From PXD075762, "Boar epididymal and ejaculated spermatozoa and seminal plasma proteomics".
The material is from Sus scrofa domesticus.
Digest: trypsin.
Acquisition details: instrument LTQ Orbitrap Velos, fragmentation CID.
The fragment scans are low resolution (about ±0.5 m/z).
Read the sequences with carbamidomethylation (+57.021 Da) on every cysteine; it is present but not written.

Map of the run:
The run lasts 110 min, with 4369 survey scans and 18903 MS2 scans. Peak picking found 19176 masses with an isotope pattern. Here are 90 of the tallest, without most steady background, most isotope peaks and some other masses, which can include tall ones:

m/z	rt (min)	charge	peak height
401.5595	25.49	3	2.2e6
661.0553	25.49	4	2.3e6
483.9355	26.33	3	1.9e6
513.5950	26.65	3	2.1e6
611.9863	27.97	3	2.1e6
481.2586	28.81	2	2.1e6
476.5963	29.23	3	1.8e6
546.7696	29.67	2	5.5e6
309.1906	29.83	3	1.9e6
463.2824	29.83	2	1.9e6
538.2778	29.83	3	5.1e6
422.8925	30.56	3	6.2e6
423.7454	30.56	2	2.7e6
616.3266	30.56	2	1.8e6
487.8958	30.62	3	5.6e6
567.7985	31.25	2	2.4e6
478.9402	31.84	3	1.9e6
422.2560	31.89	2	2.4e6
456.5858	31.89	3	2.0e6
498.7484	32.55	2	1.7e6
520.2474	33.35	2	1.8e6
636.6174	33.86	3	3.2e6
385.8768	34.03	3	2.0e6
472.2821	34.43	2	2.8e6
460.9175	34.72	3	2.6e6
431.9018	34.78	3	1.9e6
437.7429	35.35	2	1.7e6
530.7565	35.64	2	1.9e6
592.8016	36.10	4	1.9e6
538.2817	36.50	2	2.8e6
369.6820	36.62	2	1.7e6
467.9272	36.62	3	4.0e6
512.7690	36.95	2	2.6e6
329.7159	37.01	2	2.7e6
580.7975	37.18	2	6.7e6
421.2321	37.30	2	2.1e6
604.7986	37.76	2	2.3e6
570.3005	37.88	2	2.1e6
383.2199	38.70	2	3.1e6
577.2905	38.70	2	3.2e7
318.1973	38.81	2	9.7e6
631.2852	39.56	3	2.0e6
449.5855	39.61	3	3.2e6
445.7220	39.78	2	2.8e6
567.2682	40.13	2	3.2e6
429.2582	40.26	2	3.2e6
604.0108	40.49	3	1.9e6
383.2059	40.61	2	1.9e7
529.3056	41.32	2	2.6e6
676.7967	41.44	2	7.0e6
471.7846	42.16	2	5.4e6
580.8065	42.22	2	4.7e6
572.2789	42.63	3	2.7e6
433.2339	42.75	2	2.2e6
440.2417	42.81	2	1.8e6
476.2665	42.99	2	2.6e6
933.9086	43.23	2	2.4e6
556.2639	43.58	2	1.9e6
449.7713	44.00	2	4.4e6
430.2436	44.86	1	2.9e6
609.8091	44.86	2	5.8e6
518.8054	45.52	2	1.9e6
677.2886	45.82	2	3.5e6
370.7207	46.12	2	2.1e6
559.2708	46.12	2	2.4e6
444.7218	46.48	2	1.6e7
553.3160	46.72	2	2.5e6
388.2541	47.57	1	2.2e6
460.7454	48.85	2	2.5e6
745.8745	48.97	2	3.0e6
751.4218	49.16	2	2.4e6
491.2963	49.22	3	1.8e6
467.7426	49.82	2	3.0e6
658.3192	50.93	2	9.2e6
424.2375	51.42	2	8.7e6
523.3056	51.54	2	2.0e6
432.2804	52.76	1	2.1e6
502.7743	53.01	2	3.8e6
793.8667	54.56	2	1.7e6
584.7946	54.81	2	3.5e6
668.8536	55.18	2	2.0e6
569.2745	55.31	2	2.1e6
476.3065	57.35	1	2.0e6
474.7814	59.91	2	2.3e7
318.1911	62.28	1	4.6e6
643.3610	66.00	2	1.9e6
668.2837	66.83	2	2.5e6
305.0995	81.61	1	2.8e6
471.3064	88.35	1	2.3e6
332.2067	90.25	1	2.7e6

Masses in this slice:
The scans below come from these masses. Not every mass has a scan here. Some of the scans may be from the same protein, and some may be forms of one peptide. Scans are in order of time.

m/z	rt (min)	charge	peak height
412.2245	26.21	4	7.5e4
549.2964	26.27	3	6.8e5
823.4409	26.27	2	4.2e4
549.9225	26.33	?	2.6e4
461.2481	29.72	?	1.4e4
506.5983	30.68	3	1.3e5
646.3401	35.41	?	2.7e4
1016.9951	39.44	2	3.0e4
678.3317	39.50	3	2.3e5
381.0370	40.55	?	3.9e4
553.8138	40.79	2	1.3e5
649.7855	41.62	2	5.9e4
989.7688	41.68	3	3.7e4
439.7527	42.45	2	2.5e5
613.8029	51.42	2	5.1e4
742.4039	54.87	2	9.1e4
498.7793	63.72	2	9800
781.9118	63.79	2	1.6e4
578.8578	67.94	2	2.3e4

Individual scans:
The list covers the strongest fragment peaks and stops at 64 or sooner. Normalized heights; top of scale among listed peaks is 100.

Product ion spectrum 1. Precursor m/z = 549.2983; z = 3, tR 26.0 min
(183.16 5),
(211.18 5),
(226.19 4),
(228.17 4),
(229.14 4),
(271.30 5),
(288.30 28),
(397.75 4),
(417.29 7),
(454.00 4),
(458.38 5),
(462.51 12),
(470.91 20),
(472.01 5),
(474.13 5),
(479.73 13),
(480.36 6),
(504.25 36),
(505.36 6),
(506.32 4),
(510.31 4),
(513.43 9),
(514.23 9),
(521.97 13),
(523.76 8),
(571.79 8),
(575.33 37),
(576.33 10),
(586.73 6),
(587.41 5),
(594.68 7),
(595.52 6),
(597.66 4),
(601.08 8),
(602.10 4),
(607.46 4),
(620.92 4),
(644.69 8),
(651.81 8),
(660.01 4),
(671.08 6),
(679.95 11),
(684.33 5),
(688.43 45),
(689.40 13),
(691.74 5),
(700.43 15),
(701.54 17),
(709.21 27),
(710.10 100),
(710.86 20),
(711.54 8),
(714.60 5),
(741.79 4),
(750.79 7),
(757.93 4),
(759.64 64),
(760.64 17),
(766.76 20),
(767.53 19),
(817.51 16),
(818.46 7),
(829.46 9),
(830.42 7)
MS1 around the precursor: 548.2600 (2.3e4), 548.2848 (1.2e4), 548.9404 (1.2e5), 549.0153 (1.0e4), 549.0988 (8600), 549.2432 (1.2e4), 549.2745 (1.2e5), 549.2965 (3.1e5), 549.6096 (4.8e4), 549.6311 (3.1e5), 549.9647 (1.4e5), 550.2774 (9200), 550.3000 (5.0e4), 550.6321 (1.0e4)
Peak assignments: 417.29 -> y3 | 504.25 -> y4 | 575.33 -> y5 | 688.43 -> y6 | 817.51 -> y7 | 710.10 -> y12++ | 759.64 -> y13++ | 228.17 -> b2 | 458.38 -> b4 | 587.41 -> b5 | 829.46 -> b7 | 479.73 -> b8++ | 571.79 -> b10++ | 679.95 -> b12++ | 211.18 -> b2-NH3 | 684.33 -> b6-NH3 | 470.91 -> b8-H2O++ | 288.30 -> y2 or y5++ | 505.36 -> y4 iso1 | 576.33 -> y5 iso1 | 689.40 -> y6 iso1 | 818.46 -> y7 iso1
Candidate: KVTEENKELASELR
Confidence: firm
Source protein: Thrombospondin-1 (THBS1, A0A8D1EM25)

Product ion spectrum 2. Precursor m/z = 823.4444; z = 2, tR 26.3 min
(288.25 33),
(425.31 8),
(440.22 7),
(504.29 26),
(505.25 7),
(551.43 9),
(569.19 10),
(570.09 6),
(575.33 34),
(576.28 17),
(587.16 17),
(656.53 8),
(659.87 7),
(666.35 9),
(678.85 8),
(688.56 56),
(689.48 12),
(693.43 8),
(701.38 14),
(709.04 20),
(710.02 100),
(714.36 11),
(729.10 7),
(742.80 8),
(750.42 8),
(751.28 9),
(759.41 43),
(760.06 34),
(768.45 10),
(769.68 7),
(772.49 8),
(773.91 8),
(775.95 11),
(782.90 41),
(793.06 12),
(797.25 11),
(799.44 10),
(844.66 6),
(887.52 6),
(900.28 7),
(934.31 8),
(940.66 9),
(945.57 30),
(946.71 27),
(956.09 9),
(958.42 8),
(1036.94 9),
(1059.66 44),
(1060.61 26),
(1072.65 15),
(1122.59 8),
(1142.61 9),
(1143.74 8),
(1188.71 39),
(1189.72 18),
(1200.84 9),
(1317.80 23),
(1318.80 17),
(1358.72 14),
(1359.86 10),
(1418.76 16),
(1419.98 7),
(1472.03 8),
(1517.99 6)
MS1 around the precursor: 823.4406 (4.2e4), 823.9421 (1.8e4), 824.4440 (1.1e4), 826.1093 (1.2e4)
Same neutral mass as scan 1, at another charge and at about the same time. Shared peaks include scan 1's y4, y5, y6, y12++ and y13++.
Peak assignments: 288.25 -> y2 | 504.29 -> y4 | 575.33 -> y5 | 688.56 -> y6 | 945.57 -> y8 | 1059.66 -> y9 | 1188.71 -> y10 | 1317.80 -> y11 | 1418.76 -> y12 | 710.02 -> y12++ | 1517.99 -> y13 | 759.41 -> y13++ | 701.38 -> b6 | 958.42 -> b8 | 1142.61 -> b10 | 1358.72 -> b12 | 799.44 -> y7-H2O | 750.42 -> y13-H2O++ | 440.22 -> b4-H2O | 569.19 -> b5-H2O | 505.25 -> y4 iso1 | 576.28 -> y5 iso1 | 689.48 -> y6 iso1 | 1060.61 -> y9 iso1 | 1143.74 -> b10 iso1 | 1189.72 -> y10 iso1 | 1318.80 -> y11 iso1 | 1359.86 -> b12 iso1
Candidate: KVTEENKELASELR
Confidence: firm
Source protein: Thrombospondin-1 (THBS1, A0A8D1EM25)

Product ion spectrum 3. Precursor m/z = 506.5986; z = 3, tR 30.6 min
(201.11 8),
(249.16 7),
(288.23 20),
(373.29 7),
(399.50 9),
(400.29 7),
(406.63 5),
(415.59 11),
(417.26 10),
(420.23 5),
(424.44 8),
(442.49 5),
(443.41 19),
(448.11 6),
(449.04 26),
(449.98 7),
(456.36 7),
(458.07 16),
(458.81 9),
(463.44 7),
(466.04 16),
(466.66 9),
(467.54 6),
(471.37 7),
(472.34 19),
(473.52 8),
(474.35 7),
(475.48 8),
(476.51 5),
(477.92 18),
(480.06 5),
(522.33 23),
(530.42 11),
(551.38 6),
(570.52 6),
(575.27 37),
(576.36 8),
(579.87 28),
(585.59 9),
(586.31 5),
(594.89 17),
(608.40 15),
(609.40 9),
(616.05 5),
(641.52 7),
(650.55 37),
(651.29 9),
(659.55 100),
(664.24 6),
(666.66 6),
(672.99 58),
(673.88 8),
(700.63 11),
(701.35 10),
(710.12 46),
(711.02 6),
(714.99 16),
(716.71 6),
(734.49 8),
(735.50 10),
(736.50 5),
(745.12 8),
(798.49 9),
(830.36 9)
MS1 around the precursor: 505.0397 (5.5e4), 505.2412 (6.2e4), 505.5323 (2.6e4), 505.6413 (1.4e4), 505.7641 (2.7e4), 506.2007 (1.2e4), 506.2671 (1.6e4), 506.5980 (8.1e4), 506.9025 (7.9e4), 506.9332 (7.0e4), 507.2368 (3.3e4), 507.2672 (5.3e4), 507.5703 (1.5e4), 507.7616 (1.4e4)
Against scan 1, this peptide measures about 128.10 Da lighter. Recurring here: scan 1's y3, y5 and y12++. Shifted by that mass, divided by the ion's charge: scan 1's b7 to 701.35 (b6 here), b8++ to 415.59 (b7++ here), b12++ to 616.05 (b11++ here).
Peak assignments: 288.23 -> y2 | 417.26 -> y3 | 575.27 -> y5 | 530.42 -> y9++ | 594.89 -> y10++ | 659.55 -> y11++ | 710.12 -> y12++ | 201.11 -> b2 | 701.35 -> b6 | 830.36 -> b7 | 415.59 -> b7++ | 472.34 -> b8++ | 551.38 -> b10++ | 616.05 -> b11++ | 650.55 -> y11-H2O++ | 576.36 -> y5 iso1
Candidate: VTEENKELASELR
Confidence: firm
Source protein: Thrombospondin-1 (THBS1, A0A8D1EM25)

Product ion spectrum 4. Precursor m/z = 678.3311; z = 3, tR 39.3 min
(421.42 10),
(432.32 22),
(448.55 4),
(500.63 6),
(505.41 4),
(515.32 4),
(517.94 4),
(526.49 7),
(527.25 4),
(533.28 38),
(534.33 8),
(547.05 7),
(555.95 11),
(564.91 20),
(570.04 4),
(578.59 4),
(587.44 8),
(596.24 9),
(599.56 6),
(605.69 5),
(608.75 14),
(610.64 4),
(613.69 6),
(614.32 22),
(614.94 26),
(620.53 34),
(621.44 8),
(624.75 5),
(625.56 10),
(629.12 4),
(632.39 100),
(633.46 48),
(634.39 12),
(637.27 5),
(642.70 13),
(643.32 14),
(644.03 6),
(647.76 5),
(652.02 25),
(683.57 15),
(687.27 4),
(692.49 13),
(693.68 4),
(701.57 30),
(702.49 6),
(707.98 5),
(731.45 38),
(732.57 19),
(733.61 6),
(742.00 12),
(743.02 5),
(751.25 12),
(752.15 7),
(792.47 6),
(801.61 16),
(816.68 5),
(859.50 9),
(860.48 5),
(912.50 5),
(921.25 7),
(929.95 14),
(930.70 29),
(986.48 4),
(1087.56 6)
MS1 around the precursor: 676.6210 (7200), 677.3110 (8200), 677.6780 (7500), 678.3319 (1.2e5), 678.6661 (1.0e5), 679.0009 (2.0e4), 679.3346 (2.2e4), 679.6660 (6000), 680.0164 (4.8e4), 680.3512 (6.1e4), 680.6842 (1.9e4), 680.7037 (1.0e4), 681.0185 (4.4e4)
Peak assignments: 432.32 -> y4 | 533.28 -> y5 | 632.39 -> y6 | 731.45 -> y7 | 859.50 -> y8 | 929.95 -> y17++ | 620.53 -> y17+++ | 986.48 -> b9 | 1087.56 -> b10 | 652.02 -> b12++ | 701.57 -> b13++ | 751.25 -> b14++ | 801.61 -> b15++ | 692.49 -> b13-H2O++ | 742.00 -> b14-H2O++ | 534.33 -> y5 iso1 | 633.46 -> y6 iso1 | 732.57 -> y7 iso1 | 860.48 -> y8 iso1
Candidate: SSPDVHESFTSQVVTPSTK
Confidence: firm
Source protein: Sperm equatorial segment protein 1 (SPESP1, A0A8D1HK53)

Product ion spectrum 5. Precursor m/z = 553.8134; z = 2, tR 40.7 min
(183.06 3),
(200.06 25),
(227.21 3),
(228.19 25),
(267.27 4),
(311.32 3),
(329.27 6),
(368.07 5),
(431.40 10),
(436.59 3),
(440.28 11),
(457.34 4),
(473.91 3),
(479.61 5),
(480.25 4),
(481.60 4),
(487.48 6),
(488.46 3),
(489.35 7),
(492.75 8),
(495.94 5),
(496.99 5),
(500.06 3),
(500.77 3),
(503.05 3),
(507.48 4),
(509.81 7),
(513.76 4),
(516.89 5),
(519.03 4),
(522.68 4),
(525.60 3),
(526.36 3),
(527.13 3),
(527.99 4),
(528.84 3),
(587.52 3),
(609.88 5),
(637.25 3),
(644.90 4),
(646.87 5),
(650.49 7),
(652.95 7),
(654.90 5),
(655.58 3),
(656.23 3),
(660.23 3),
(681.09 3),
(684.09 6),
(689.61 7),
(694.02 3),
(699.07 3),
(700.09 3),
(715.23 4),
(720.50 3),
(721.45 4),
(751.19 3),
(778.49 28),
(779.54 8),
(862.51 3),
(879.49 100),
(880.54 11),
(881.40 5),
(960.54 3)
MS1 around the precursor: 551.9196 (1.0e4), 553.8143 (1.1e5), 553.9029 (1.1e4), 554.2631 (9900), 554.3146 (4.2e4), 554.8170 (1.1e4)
Peak assignments: 487.48 -> y4 | 650.49 -> y5 | 721.45 -> y6 | 778.49 -> y7 | 879.49 -> y8 | 228.19 -> b2 | 329.27 -> b3 | 457.34 -> b5 | 960.54 -> b9 | 862.51 -> y8-NH3 | 431.40 -> y8-H2O++ | 311.32 -> b3-H2O | 200.06 -> a2 | 440.28 -> b5-NH3 or y8++ | 779.54 -> y7 iso1 | 880.54 -> y8 iso1
Candidate: NITGAYQVIK
Confidence: firm
Source protein: DUF4550 domain-containing protein (A0A4X1U3M7)

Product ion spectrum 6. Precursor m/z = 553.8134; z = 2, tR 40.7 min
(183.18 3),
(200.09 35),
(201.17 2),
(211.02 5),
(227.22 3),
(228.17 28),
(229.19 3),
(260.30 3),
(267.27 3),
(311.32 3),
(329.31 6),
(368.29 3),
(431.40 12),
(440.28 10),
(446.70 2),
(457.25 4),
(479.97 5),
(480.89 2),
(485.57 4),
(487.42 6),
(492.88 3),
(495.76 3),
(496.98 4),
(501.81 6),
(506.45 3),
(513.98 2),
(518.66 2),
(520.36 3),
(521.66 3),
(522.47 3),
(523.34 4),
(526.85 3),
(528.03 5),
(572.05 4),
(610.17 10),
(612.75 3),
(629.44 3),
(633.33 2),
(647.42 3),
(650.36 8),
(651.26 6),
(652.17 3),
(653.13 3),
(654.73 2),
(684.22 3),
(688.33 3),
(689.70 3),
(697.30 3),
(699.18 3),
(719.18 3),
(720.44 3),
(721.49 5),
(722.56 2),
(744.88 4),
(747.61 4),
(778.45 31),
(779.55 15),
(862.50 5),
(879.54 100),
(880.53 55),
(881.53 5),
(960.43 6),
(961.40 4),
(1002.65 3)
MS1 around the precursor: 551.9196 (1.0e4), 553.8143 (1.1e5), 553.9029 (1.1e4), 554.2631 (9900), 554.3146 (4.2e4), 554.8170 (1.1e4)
Same precursor as scan 5 and at about the same time. Recurring here: that scan's b2, b3, b5, y4, y5, y6, y7 and y8.
Peak assignments: 260.30 -> y2 | 487.42 -> y4 | 650.36 -> y5 | 721.49 -> y6 | 778.45 -> y7 | 879.54 -> y8 | 228.17 -> b2 | 329.31 -> b3 | 457.25 -> b5 | 862.50 -> y8-NH3 | 431.40 -> y8-H2O++ | 368.29 -> b4-H2O | 200.09 -> a2 | 720.44 -> a7 | 440.28 -> b5-NH3 or y8++ | 722.56 -> y6 iso1 | 779.55 -> y7 iso1 | 880.53 -> y8 iso1
Candidate: NITGAYQVIK
Confidence: firm
Source protein: DUF4550 domain-containing protein (A0A4X1U3M7)

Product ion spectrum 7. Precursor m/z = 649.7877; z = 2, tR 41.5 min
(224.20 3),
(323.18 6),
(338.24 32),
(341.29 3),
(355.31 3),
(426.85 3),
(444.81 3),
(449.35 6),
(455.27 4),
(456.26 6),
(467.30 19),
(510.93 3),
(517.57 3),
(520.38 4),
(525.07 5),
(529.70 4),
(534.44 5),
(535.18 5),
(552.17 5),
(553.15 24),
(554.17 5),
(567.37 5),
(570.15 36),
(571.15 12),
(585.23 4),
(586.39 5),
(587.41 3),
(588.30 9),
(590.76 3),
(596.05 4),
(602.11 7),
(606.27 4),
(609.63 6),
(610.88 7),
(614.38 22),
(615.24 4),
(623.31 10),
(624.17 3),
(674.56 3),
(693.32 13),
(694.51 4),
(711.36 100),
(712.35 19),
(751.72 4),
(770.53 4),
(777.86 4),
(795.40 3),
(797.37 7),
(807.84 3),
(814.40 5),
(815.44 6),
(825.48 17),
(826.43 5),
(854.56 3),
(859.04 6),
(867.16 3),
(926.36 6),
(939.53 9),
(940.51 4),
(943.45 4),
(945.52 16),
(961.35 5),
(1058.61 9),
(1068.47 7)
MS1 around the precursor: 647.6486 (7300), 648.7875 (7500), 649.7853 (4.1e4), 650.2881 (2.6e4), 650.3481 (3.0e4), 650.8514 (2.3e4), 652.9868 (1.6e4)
Peak assignments: 338.24 -> y2 | 467.30 -> y3 | 614.38 -> y4 | 711.36 -> y5 | 825.48 -> y6 | 939.53 -> y7 | 1068.47 -> y8 | 588.30 -> b5 | 449.35 -> y3-H2O | 693.32 -> y5-H2O | 456.26 -> b4-H2O | 570.15 -> b5-H2O | 814.40 -> b7-H2O | 815.44 -> b7-NH3 | 943.45 -> b8-H2O | 571.15 -> b5-H2O iso1 | 615.24 -> y4 iso1 | 694.51 -> y5-H2O iso1 | 712.35 -> y5 iso1 | 826.43 -> y6 iso1 | 940.51 -> y7 iso1
Candidate: ETENNPFEYR
Confidence: firm
Source protein: DUF4550 domain-containing protein (A0A4X1U3M7)

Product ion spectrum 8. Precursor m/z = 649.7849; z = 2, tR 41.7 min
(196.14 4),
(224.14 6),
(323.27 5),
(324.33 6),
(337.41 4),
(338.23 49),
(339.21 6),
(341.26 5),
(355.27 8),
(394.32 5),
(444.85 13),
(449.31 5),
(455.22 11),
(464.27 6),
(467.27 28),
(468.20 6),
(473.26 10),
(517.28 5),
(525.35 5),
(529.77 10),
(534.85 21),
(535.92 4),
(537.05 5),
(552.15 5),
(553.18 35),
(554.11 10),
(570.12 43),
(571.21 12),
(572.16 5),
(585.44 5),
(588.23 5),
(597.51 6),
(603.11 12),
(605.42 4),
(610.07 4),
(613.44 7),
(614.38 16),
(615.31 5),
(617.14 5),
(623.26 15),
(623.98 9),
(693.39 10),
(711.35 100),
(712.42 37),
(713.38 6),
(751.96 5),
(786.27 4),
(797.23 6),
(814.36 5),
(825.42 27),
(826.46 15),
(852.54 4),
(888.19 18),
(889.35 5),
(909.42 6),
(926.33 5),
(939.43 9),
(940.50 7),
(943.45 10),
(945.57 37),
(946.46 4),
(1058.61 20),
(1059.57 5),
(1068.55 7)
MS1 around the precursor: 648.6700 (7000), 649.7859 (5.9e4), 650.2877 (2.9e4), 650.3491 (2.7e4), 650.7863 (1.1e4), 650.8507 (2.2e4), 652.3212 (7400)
Same precursor as scan 7 and at about the same time. The peaks in common include scan 7's b5, y2, y3, y4, y5, y6, y7 and y8.
Peak assignments: 338.23 -> y2 | 467.27 -> y3 | 614.38 -> y4 | 711.35 -> y5 | 825.42 -> y6 | 939.43 -> y7 | 1068.55 -> y8 | 534.85 -> y8++ | 585.44 -> y9++ | 588.23 -> b5 | 449.31 -> y3-H2O | 693.39 -> y5-H2O | 814.36 -> b7-H2O | 943.45 -> b8-H2O | 468.20 -> y3 iso1 | 615.31 -> y4 iso1 | 712.42 -> y5 iso1 | 826.46 -> y6 iso1 | 940.50 -> y7 iso1
Candidate: ETENNPFEYR
Confidence: firm
Source protein: DUF4550 domain-containing protein (A0A4X1U3M7)

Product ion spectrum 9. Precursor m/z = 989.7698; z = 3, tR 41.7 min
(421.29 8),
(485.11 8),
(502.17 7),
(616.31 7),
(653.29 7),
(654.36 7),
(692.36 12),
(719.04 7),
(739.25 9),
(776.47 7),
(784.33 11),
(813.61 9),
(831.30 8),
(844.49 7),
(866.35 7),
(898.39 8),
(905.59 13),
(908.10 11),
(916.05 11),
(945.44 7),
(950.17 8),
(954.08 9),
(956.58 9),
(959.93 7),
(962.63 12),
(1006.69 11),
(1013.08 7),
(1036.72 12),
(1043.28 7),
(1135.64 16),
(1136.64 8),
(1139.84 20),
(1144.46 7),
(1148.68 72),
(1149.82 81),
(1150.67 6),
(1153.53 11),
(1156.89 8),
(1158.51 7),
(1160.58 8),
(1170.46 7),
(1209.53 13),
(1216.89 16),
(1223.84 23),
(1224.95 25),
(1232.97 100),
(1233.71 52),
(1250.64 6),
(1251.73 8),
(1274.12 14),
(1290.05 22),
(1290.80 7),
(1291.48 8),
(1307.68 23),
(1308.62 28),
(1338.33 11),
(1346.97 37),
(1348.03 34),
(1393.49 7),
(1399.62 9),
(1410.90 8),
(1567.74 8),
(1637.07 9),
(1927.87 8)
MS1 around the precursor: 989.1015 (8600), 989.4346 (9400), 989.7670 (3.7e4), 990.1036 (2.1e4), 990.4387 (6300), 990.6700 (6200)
Peak assignments: 421.29 -> y3 | 776.47 -> y6 | 905.59 -> y7 | 1006.69 -> y8 | 1135.64 -> y9 | 1250.64 -> y10 | 1307.68 -> y11 | 962.63 -> y17++ | 1148.68 -> y20++ | 1232.97 -> y22++ | 1290.05 -> y23++ | 1346.97 -> y24++ | 898.39 -> y24+++ | 502.17 -> b4 | 1156.89 -> b11 | 1399.62 -> b13 | 916.05 -> b17++ | 1216.89 -> b22++ | 1233.71 -> y10-NH3 | 1223.84 -> y22-H2O++ | 653.29 -> b6-NH3 | 1136.64 -> y9 iso1
Candidate: LCNNPAPQFGGKDCVGDETENQICNK selected as M+2
Confidence: fair
Other contenders: LCNNPAPQFGGKDCVGDETEN(+0.98)QICNK selected as M+1, speculative; LCNNPAPQ(+0.98)FGGKDCVGDETENQICNK selected as M+1, speculative
Source protein: Thrombospondin-1 (THBS1, A0A8D1EM25)

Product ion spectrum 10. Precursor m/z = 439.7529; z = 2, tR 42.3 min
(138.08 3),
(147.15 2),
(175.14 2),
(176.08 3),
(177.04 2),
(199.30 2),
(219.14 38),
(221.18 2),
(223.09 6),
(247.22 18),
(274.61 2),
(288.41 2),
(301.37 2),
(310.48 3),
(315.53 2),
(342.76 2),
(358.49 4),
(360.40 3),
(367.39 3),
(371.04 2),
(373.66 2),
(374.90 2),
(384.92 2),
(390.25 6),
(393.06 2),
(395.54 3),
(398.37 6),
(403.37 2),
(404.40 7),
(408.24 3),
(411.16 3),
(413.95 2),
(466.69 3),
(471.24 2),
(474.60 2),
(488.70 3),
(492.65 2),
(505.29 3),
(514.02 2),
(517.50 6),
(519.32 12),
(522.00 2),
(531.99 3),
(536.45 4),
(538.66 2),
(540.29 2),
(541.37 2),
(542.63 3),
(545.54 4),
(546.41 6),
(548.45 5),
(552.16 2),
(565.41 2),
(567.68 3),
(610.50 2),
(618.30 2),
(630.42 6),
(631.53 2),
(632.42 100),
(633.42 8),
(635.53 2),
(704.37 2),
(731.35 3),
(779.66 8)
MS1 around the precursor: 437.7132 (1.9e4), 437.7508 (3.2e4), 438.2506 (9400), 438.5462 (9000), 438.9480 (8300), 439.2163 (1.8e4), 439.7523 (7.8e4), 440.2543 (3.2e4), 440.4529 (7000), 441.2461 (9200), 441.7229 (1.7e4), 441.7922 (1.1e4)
Peak assignments: 404.40 -> y4 | 519.32 -> y5 | 632.42 -> y6 | 779.66 -> y7 | 247.22 -> b2 | 360.40 -> b3 | 219.14 -> a2 | 633.42 -> y6 iso1
Candidate: VFLDSGIK
Confidence: good
Source protein: DUF4550 domain-containing protein (A0A4X1U3M7)

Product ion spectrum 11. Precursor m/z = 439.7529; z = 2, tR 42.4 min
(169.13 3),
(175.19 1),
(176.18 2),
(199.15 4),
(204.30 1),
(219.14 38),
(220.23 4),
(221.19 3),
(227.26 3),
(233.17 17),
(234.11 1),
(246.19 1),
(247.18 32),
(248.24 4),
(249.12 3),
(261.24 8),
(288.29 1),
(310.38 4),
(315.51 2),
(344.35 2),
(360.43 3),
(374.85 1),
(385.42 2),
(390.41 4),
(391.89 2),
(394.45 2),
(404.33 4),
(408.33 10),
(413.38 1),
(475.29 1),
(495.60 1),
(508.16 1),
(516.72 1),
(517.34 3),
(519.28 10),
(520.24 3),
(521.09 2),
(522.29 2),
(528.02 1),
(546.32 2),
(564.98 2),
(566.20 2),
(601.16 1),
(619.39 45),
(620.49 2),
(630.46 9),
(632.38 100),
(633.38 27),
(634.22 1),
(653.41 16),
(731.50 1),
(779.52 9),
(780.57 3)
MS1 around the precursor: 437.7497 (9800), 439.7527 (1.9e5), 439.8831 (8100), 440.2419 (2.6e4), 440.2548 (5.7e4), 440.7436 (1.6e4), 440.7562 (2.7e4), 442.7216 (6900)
Same precursor as scan 10 and at about the same time. Recurring here: that scan's b2, b3, y4, y5, y6 and y7.
Peak assignments: 404.33 -> y4 | 519.28 -> y5 | 632.38 -> y6 | 779.52 -> y7 | 390.41 -> y7++ | 247.18 -> b2 | 360.43 -> b3 | 619.39 -> b6 | 219.14 -> a2 | 520.24 -> y5 iso1 | 620.49 -> b6 iso1 | 633.38 -> y6 iso1 | 780.57 -> y7 iso1
Candidate: VFLDSGIK
Confidence: firm
Source protein: DUF4550 domain-containing protein (A0A4X1U3M7)

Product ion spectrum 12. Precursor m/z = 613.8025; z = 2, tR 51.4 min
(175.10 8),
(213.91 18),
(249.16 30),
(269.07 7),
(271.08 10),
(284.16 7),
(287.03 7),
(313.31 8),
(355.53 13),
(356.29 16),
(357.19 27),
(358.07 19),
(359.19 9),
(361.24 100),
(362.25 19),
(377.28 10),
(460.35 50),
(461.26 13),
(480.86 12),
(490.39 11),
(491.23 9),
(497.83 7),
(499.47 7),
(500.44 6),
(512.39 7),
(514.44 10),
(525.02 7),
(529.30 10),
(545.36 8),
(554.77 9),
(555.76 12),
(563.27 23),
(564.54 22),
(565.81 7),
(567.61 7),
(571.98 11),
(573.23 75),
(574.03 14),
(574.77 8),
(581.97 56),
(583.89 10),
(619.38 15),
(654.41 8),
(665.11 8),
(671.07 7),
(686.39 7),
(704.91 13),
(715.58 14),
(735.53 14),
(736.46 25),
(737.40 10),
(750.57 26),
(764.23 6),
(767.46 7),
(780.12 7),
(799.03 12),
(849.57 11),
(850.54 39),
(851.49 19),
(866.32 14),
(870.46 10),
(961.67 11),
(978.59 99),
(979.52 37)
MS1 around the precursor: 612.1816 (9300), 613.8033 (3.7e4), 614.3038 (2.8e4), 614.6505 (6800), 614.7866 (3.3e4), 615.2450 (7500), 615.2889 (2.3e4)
Peak assignments: 175.10 -> y1 | 361.24 -> y2 | 460.35 -> y3 | 573.23 -> y4 | 736.46 -> y5 | 850.54 -> y6 | 978.59 -> y7 | 249.16 -> b2 | 377.28 -> b3 | 654.41 -> b5 | 767.46 -> b6 | 866.32 -> b7 | 362.25 -> y2 iso1 | 461.26 -> y3 iso1 | 574.03 -> y4 iso1 | 737.40 -> y5 iso1 | 851.49 -> y6 iso1 | 979.52 -> y7 iso1
Candidate: TM(+15.99)QNYLVWR
Confidence: firm
Source protein: Membrane metalloendopeptidase like 1 (MMEL1, A0A8D2CJC6)

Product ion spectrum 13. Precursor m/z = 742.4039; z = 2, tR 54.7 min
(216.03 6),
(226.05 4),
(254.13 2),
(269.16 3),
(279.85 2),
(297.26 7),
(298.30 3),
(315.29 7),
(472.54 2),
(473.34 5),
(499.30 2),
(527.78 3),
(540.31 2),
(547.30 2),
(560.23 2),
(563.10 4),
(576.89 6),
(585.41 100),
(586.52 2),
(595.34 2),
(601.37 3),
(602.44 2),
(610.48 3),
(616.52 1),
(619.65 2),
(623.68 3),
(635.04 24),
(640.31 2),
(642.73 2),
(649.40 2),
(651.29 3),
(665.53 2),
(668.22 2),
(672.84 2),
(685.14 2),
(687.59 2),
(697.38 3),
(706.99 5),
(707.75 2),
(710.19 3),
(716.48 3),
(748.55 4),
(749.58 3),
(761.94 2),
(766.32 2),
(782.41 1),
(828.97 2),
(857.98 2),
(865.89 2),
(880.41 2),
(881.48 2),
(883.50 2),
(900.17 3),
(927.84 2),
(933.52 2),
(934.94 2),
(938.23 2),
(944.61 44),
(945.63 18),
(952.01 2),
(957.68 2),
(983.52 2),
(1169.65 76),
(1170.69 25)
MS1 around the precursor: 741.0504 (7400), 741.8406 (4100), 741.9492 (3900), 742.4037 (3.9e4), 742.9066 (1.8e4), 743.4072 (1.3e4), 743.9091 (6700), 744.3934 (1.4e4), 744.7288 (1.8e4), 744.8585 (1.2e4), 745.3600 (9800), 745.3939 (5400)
Peak assignments: 473.34 -> y4 | 601.37 -> y5 | 748.55 -> y6 | 944.61 -> y8 | 1169.65 -> y10 | 585.41 -> y10++ | 635.04 -> y11++ | 216.03 -> b2 | 315.29 -> b3 | 297.26 -> b3-H2O | 945.63 -> y8 iso1 | 1170.69 -> y10 iso1
Candidate: NTVPQPVFQALNR
Confidence: firm
Source protein: DUF4550 domain-containing protein (A0A4X1U3M7)

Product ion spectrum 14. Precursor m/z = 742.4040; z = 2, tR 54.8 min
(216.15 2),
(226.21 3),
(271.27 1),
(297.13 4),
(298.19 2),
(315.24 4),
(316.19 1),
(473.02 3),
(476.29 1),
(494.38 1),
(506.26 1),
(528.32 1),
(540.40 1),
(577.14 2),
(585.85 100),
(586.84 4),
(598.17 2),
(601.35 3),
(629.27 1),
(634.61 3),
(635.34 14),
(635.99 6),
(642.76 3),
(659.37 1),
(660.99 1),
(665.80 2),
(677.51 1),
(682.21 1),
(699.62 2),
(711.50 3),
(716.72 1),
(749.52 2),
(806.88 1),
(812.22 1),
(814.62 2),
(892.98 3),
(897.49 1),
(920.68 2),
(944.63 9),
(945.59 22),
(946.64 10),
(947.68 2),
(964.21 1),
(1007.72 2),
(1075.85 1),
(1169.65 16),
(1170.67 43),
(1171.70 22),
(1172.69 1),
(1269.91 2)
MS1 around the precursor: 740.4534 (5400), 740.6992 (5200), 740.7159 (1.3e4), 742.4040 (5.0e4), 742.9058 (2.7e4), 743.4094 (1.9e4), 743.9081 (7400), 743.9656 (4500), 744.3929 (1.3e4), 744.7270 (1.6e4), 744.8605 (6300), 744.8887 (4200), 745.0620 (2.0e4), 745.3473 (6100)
Same precursor as scan 13 and at about the same time. The peaks in common include scan 13's b2, b3, y5, y8, y10 and y11++.
Peak assignments: 601.35 -> y5 | 944.63 -> y8 | 473.02 -> y8++ | 1169.65 -> y10 | 635.34 -> y11++ | 216.15 -> b2 | 315.24 -> b3 | 297.13 -> b3-H2O
Candidate: NTVPQPVFQALNR
Confidence: good
Source protein: DUF4550 domain-containing protein (A0A4X1U3M7)

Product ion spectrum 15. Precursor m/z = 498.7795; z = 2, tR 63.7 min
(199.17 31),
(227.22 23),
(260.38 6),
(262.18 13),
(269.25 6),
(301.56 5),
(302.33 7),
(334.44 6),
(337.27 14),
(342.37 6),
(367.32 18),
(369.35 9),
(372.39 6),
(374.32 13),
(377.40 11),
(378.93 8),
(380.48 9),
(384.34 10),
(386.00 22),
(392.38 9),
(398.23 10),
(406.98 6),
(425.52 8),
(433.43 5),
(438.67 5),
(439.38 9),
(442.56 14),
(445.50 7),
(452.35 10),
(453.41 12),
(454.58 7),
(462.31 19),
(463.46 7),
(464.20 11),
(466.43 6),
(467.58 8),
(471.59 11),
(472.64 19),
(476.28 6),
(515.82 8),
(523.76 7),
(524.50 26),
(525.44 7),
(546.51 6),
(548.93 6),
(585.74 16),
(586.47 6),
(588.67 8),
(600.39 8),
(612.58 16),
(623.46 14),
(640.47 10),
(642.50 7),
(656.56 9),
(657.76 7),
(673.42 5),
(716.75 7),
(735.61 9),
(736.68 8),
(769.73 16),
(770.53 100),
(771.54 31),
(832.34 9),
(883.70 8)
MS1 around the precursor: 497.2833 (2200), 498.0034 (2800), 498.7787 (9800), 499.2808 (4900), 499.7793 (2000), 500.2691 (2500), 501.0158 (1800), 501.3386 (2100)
Peak assignments: 262.18 -> y2 | 377.40 -> y3 | 524.50 -> y4 | 623.46 -> y5 | 770.53 -> y6 | 386.00 -> y6++ | 883.70 -> y7 | 442.56 -> y7++ | 227.22 -> b2 | 374.32 -> b3 | 735.61 -> b6 | 199.17 -> a2 | 445.50 -> a4 | 525.44 -> y4 iso1 | 771.54 -> y6 iso1
Candidate: IIFVFDSR
Confidence: firm
Source protein: DUF4550 domain-containing protein (A0A4X1U3M7)

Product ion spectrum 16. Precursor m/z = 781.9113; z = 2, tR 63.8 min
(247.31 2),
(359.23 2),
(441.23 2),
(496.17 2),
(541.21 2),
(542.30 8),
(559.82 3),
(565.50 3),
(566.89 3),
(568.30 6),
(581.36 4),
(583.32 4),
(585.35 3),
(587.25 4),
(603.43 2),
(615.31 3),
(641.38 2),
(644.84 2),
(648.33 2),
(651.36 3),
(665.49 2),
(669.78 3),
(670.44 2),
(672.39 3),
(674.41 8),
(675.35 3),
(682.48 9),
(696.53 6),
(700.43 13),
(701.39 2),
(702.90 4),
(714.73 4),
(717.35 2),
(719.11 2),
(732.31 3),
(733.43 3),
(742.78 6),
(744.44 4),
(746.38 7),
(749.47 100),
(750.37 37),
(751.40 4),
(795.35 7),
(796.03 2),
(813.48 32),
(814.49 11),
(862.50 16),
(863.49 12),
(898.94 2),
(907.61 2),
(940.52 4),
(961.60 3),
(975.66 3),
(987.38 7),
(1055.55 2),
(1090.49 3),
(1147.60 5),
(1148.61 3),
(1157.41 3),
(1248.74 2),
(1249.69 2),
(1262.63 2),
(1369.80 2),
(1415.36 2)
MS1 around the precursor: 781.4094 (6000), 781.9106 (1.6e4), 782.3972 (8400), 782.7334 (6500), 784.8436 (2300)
Peak assignments: 749.47 -> y7 | 862.50 -> y8 | 975.66 -> y9 | 1147.60 -> y11 | 1248.74 -> y12 | 674.41 -> y13++ | 587.25 -> b6 | 700.43 -> b7 | 813.48 -> b8 | 732.31 -> y7-NH3 | 682.48 -> b7-H2O | 672.39 -> a7 | 701.39 -> b7 iso1 | 750.37 -> y7 iso1 | 814.49 -> b8 iso1 | 1148.61 -> y11 iso1 | 1249.69 -> y12 iso1
Candidate: DVVTGDLLPSSAM(+15.99)IK selected as M+1
Confidence: firm
Source protein: DUF4550 domain-containing protein (A0A4X1U3M7)

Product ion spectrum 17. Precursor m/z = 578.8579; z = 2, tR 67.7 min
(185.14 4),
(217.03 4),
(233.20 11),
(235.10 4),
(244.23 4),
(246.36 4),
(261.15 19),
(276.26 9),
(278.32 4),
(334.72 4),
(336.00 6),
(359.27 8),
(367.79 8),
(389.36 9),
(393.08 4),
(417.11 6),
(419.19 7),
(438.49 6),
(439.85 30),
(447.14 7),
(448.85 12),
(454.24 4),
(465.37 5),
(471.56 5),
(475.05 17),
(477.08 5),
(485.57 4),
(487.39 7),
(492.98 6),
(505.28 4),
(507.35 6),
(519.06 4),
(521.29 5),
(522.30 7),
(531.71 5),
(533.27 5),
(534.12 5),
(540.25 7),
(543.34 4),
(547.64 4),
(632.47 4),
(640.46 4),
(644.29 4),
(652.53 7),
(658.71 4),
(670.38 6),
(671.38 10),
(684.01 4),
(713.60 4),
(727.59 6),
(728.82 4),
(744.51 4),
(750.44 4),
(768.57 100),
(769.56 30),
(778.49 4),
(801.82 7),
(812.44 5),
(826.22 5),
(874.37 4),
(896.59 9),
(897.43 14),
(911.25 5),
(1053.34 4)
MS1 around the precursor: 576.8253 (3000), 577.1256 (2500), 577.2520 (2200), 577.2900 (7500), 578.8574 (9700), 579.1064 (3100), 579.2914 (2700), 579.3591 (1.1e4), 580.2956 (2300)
Peak assignments: 359.27 -> y3 | 487.39 -> y4 | 671.38 -> y6 | 768.57 -> y7 | 896.59 -> y8 | 448.85 -> y8++ | 522.30 -> y9++ | 261.15 -> b2 | 389.36 -> b3 | 670.38 -> b6 | 233.20 -> a2 | 769.56 -> y7 iso1
Candidate: LFQPLAQLVK
Confidence: firm
Source protein: DUF4550 domain-containing protein (A0A4X1U3M7)

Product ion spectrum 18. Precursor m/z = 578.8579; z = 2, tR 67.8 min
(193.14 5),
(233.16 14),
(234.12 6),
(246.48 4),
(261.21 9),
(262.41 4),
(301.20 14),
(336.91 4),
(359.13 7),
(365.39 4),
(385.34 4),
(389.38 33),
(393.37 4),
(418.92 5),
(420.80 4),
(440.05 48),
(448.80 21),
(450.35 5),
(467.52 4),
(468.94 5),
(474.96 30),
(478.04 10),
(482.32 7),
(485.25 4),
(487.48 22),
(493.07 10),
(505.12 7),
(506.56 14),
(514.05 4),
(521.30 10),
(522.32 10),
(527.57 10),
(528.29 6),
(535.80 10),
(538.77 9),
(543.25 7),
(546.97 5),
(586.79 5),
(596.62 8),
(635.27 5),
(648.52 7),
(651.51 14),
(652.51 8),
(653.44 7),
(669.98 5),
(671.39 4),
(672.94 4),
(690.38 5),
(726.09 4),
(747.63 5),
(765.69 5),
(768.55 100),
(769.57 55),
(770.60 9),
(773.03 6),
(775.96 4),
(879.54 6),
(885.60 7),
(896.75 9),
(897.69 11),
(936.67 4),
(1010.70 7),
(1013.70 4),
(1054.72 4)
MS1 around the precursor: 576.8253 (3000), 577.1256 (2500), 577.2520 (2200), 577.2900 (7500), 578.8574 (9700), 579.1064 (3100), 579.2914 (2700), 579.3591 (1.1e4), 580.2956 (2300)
Same precursor as scan 17 and at about the same time. Shared peaks include that scan's b2, b3, y4, y7, y8 and y8++.
Peak assignments: 246.48 -> y2 | 487.48 -> y4 | 768.55 -> y7 | 896.75 -> y8 | 448.80 -> y8++ | 261.21 -> b2 | 389.38 -> b3 | 1010.70 -> b9 | 233.16 -> a2 | 769.57 -> y7 iso1
Candidate: LFQPLAQLVK
Confidence: firm
Source protein: DUF4550 domain-containing protein (A0A4X1U3M7)

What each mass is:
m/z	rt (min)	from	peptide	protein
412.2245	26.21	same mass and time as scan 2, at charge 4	KVTEENKELASELR	THBS1
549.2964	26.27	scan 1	KVTEENKELASELR	THBS1
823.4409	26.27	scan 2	KVTEENKELASELR	THBS1
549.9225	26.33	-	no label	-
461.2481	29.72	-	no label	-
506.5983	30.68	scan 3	VTEENKELASELR	THBS1
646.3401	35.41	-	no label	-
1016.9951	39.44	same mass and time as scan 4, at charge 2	SSPDVHESFTSQVVTPSTK	SPESP1
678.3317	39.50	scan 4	SSPDVHESFTSQVVTPSTK	SPESP1
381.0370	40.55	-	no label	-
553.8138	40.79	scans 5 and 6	NITGAYQVIK	DUF4550 domain-containing protein (A0A4X1U3M7)
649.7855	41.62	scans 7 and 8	ETENNPFEYR	DUF4550 domain-containing protein (A0A4X1U3M7)
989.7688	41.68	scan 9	LCNNPAPQFGGKDCVGDETENQICNK selected as M+2 (uncertain)	THBS1
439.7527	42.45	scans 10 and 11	VFLDSGIK	DUF4550 domain-containing protein (A0A4X1U3M7)
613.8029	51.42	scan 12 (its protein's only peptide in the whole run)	TM(+15.99)QNYLVWR	MMEL1 (rests on one peptide)
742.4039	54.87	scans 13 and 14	NTVPQPVFQALNR	DUF4550 domain-containing protein (A0A4X1U3M7)
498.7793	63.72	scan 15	IIFVFDSR	DUF4550 domain-containing protein (A0A4X1U3M7)
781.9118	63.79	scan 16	DVVTGDLLPSSAM(+15.99)IK selected as M+1	DUF4550 domain-containing protein (A0A4X1U3M7)
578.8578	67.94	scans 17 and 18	LFQPLAQLVK	DUF4550 domain-containing protein (A0A4X1U3M7)

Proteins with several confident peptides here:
- Scans 1, 2, 3 and 9: 3 peptides of Thrombospondin-1 (THBS1, A0A8D1EM25). These scans cover residues 420-433 and 638-663 of its 1290 residues.
- Scans 5, 6, 7, 8, 10, 11, 13, 14, 15, 16, 17 and 18: 7 peptides of DUF4550 domain-containing protein (A0A4X1U3M7). These scans cover residues 144-151, 535-544, 647-654, 775-784, 792-804, 817-831 and 904-913 of its 1141 residues.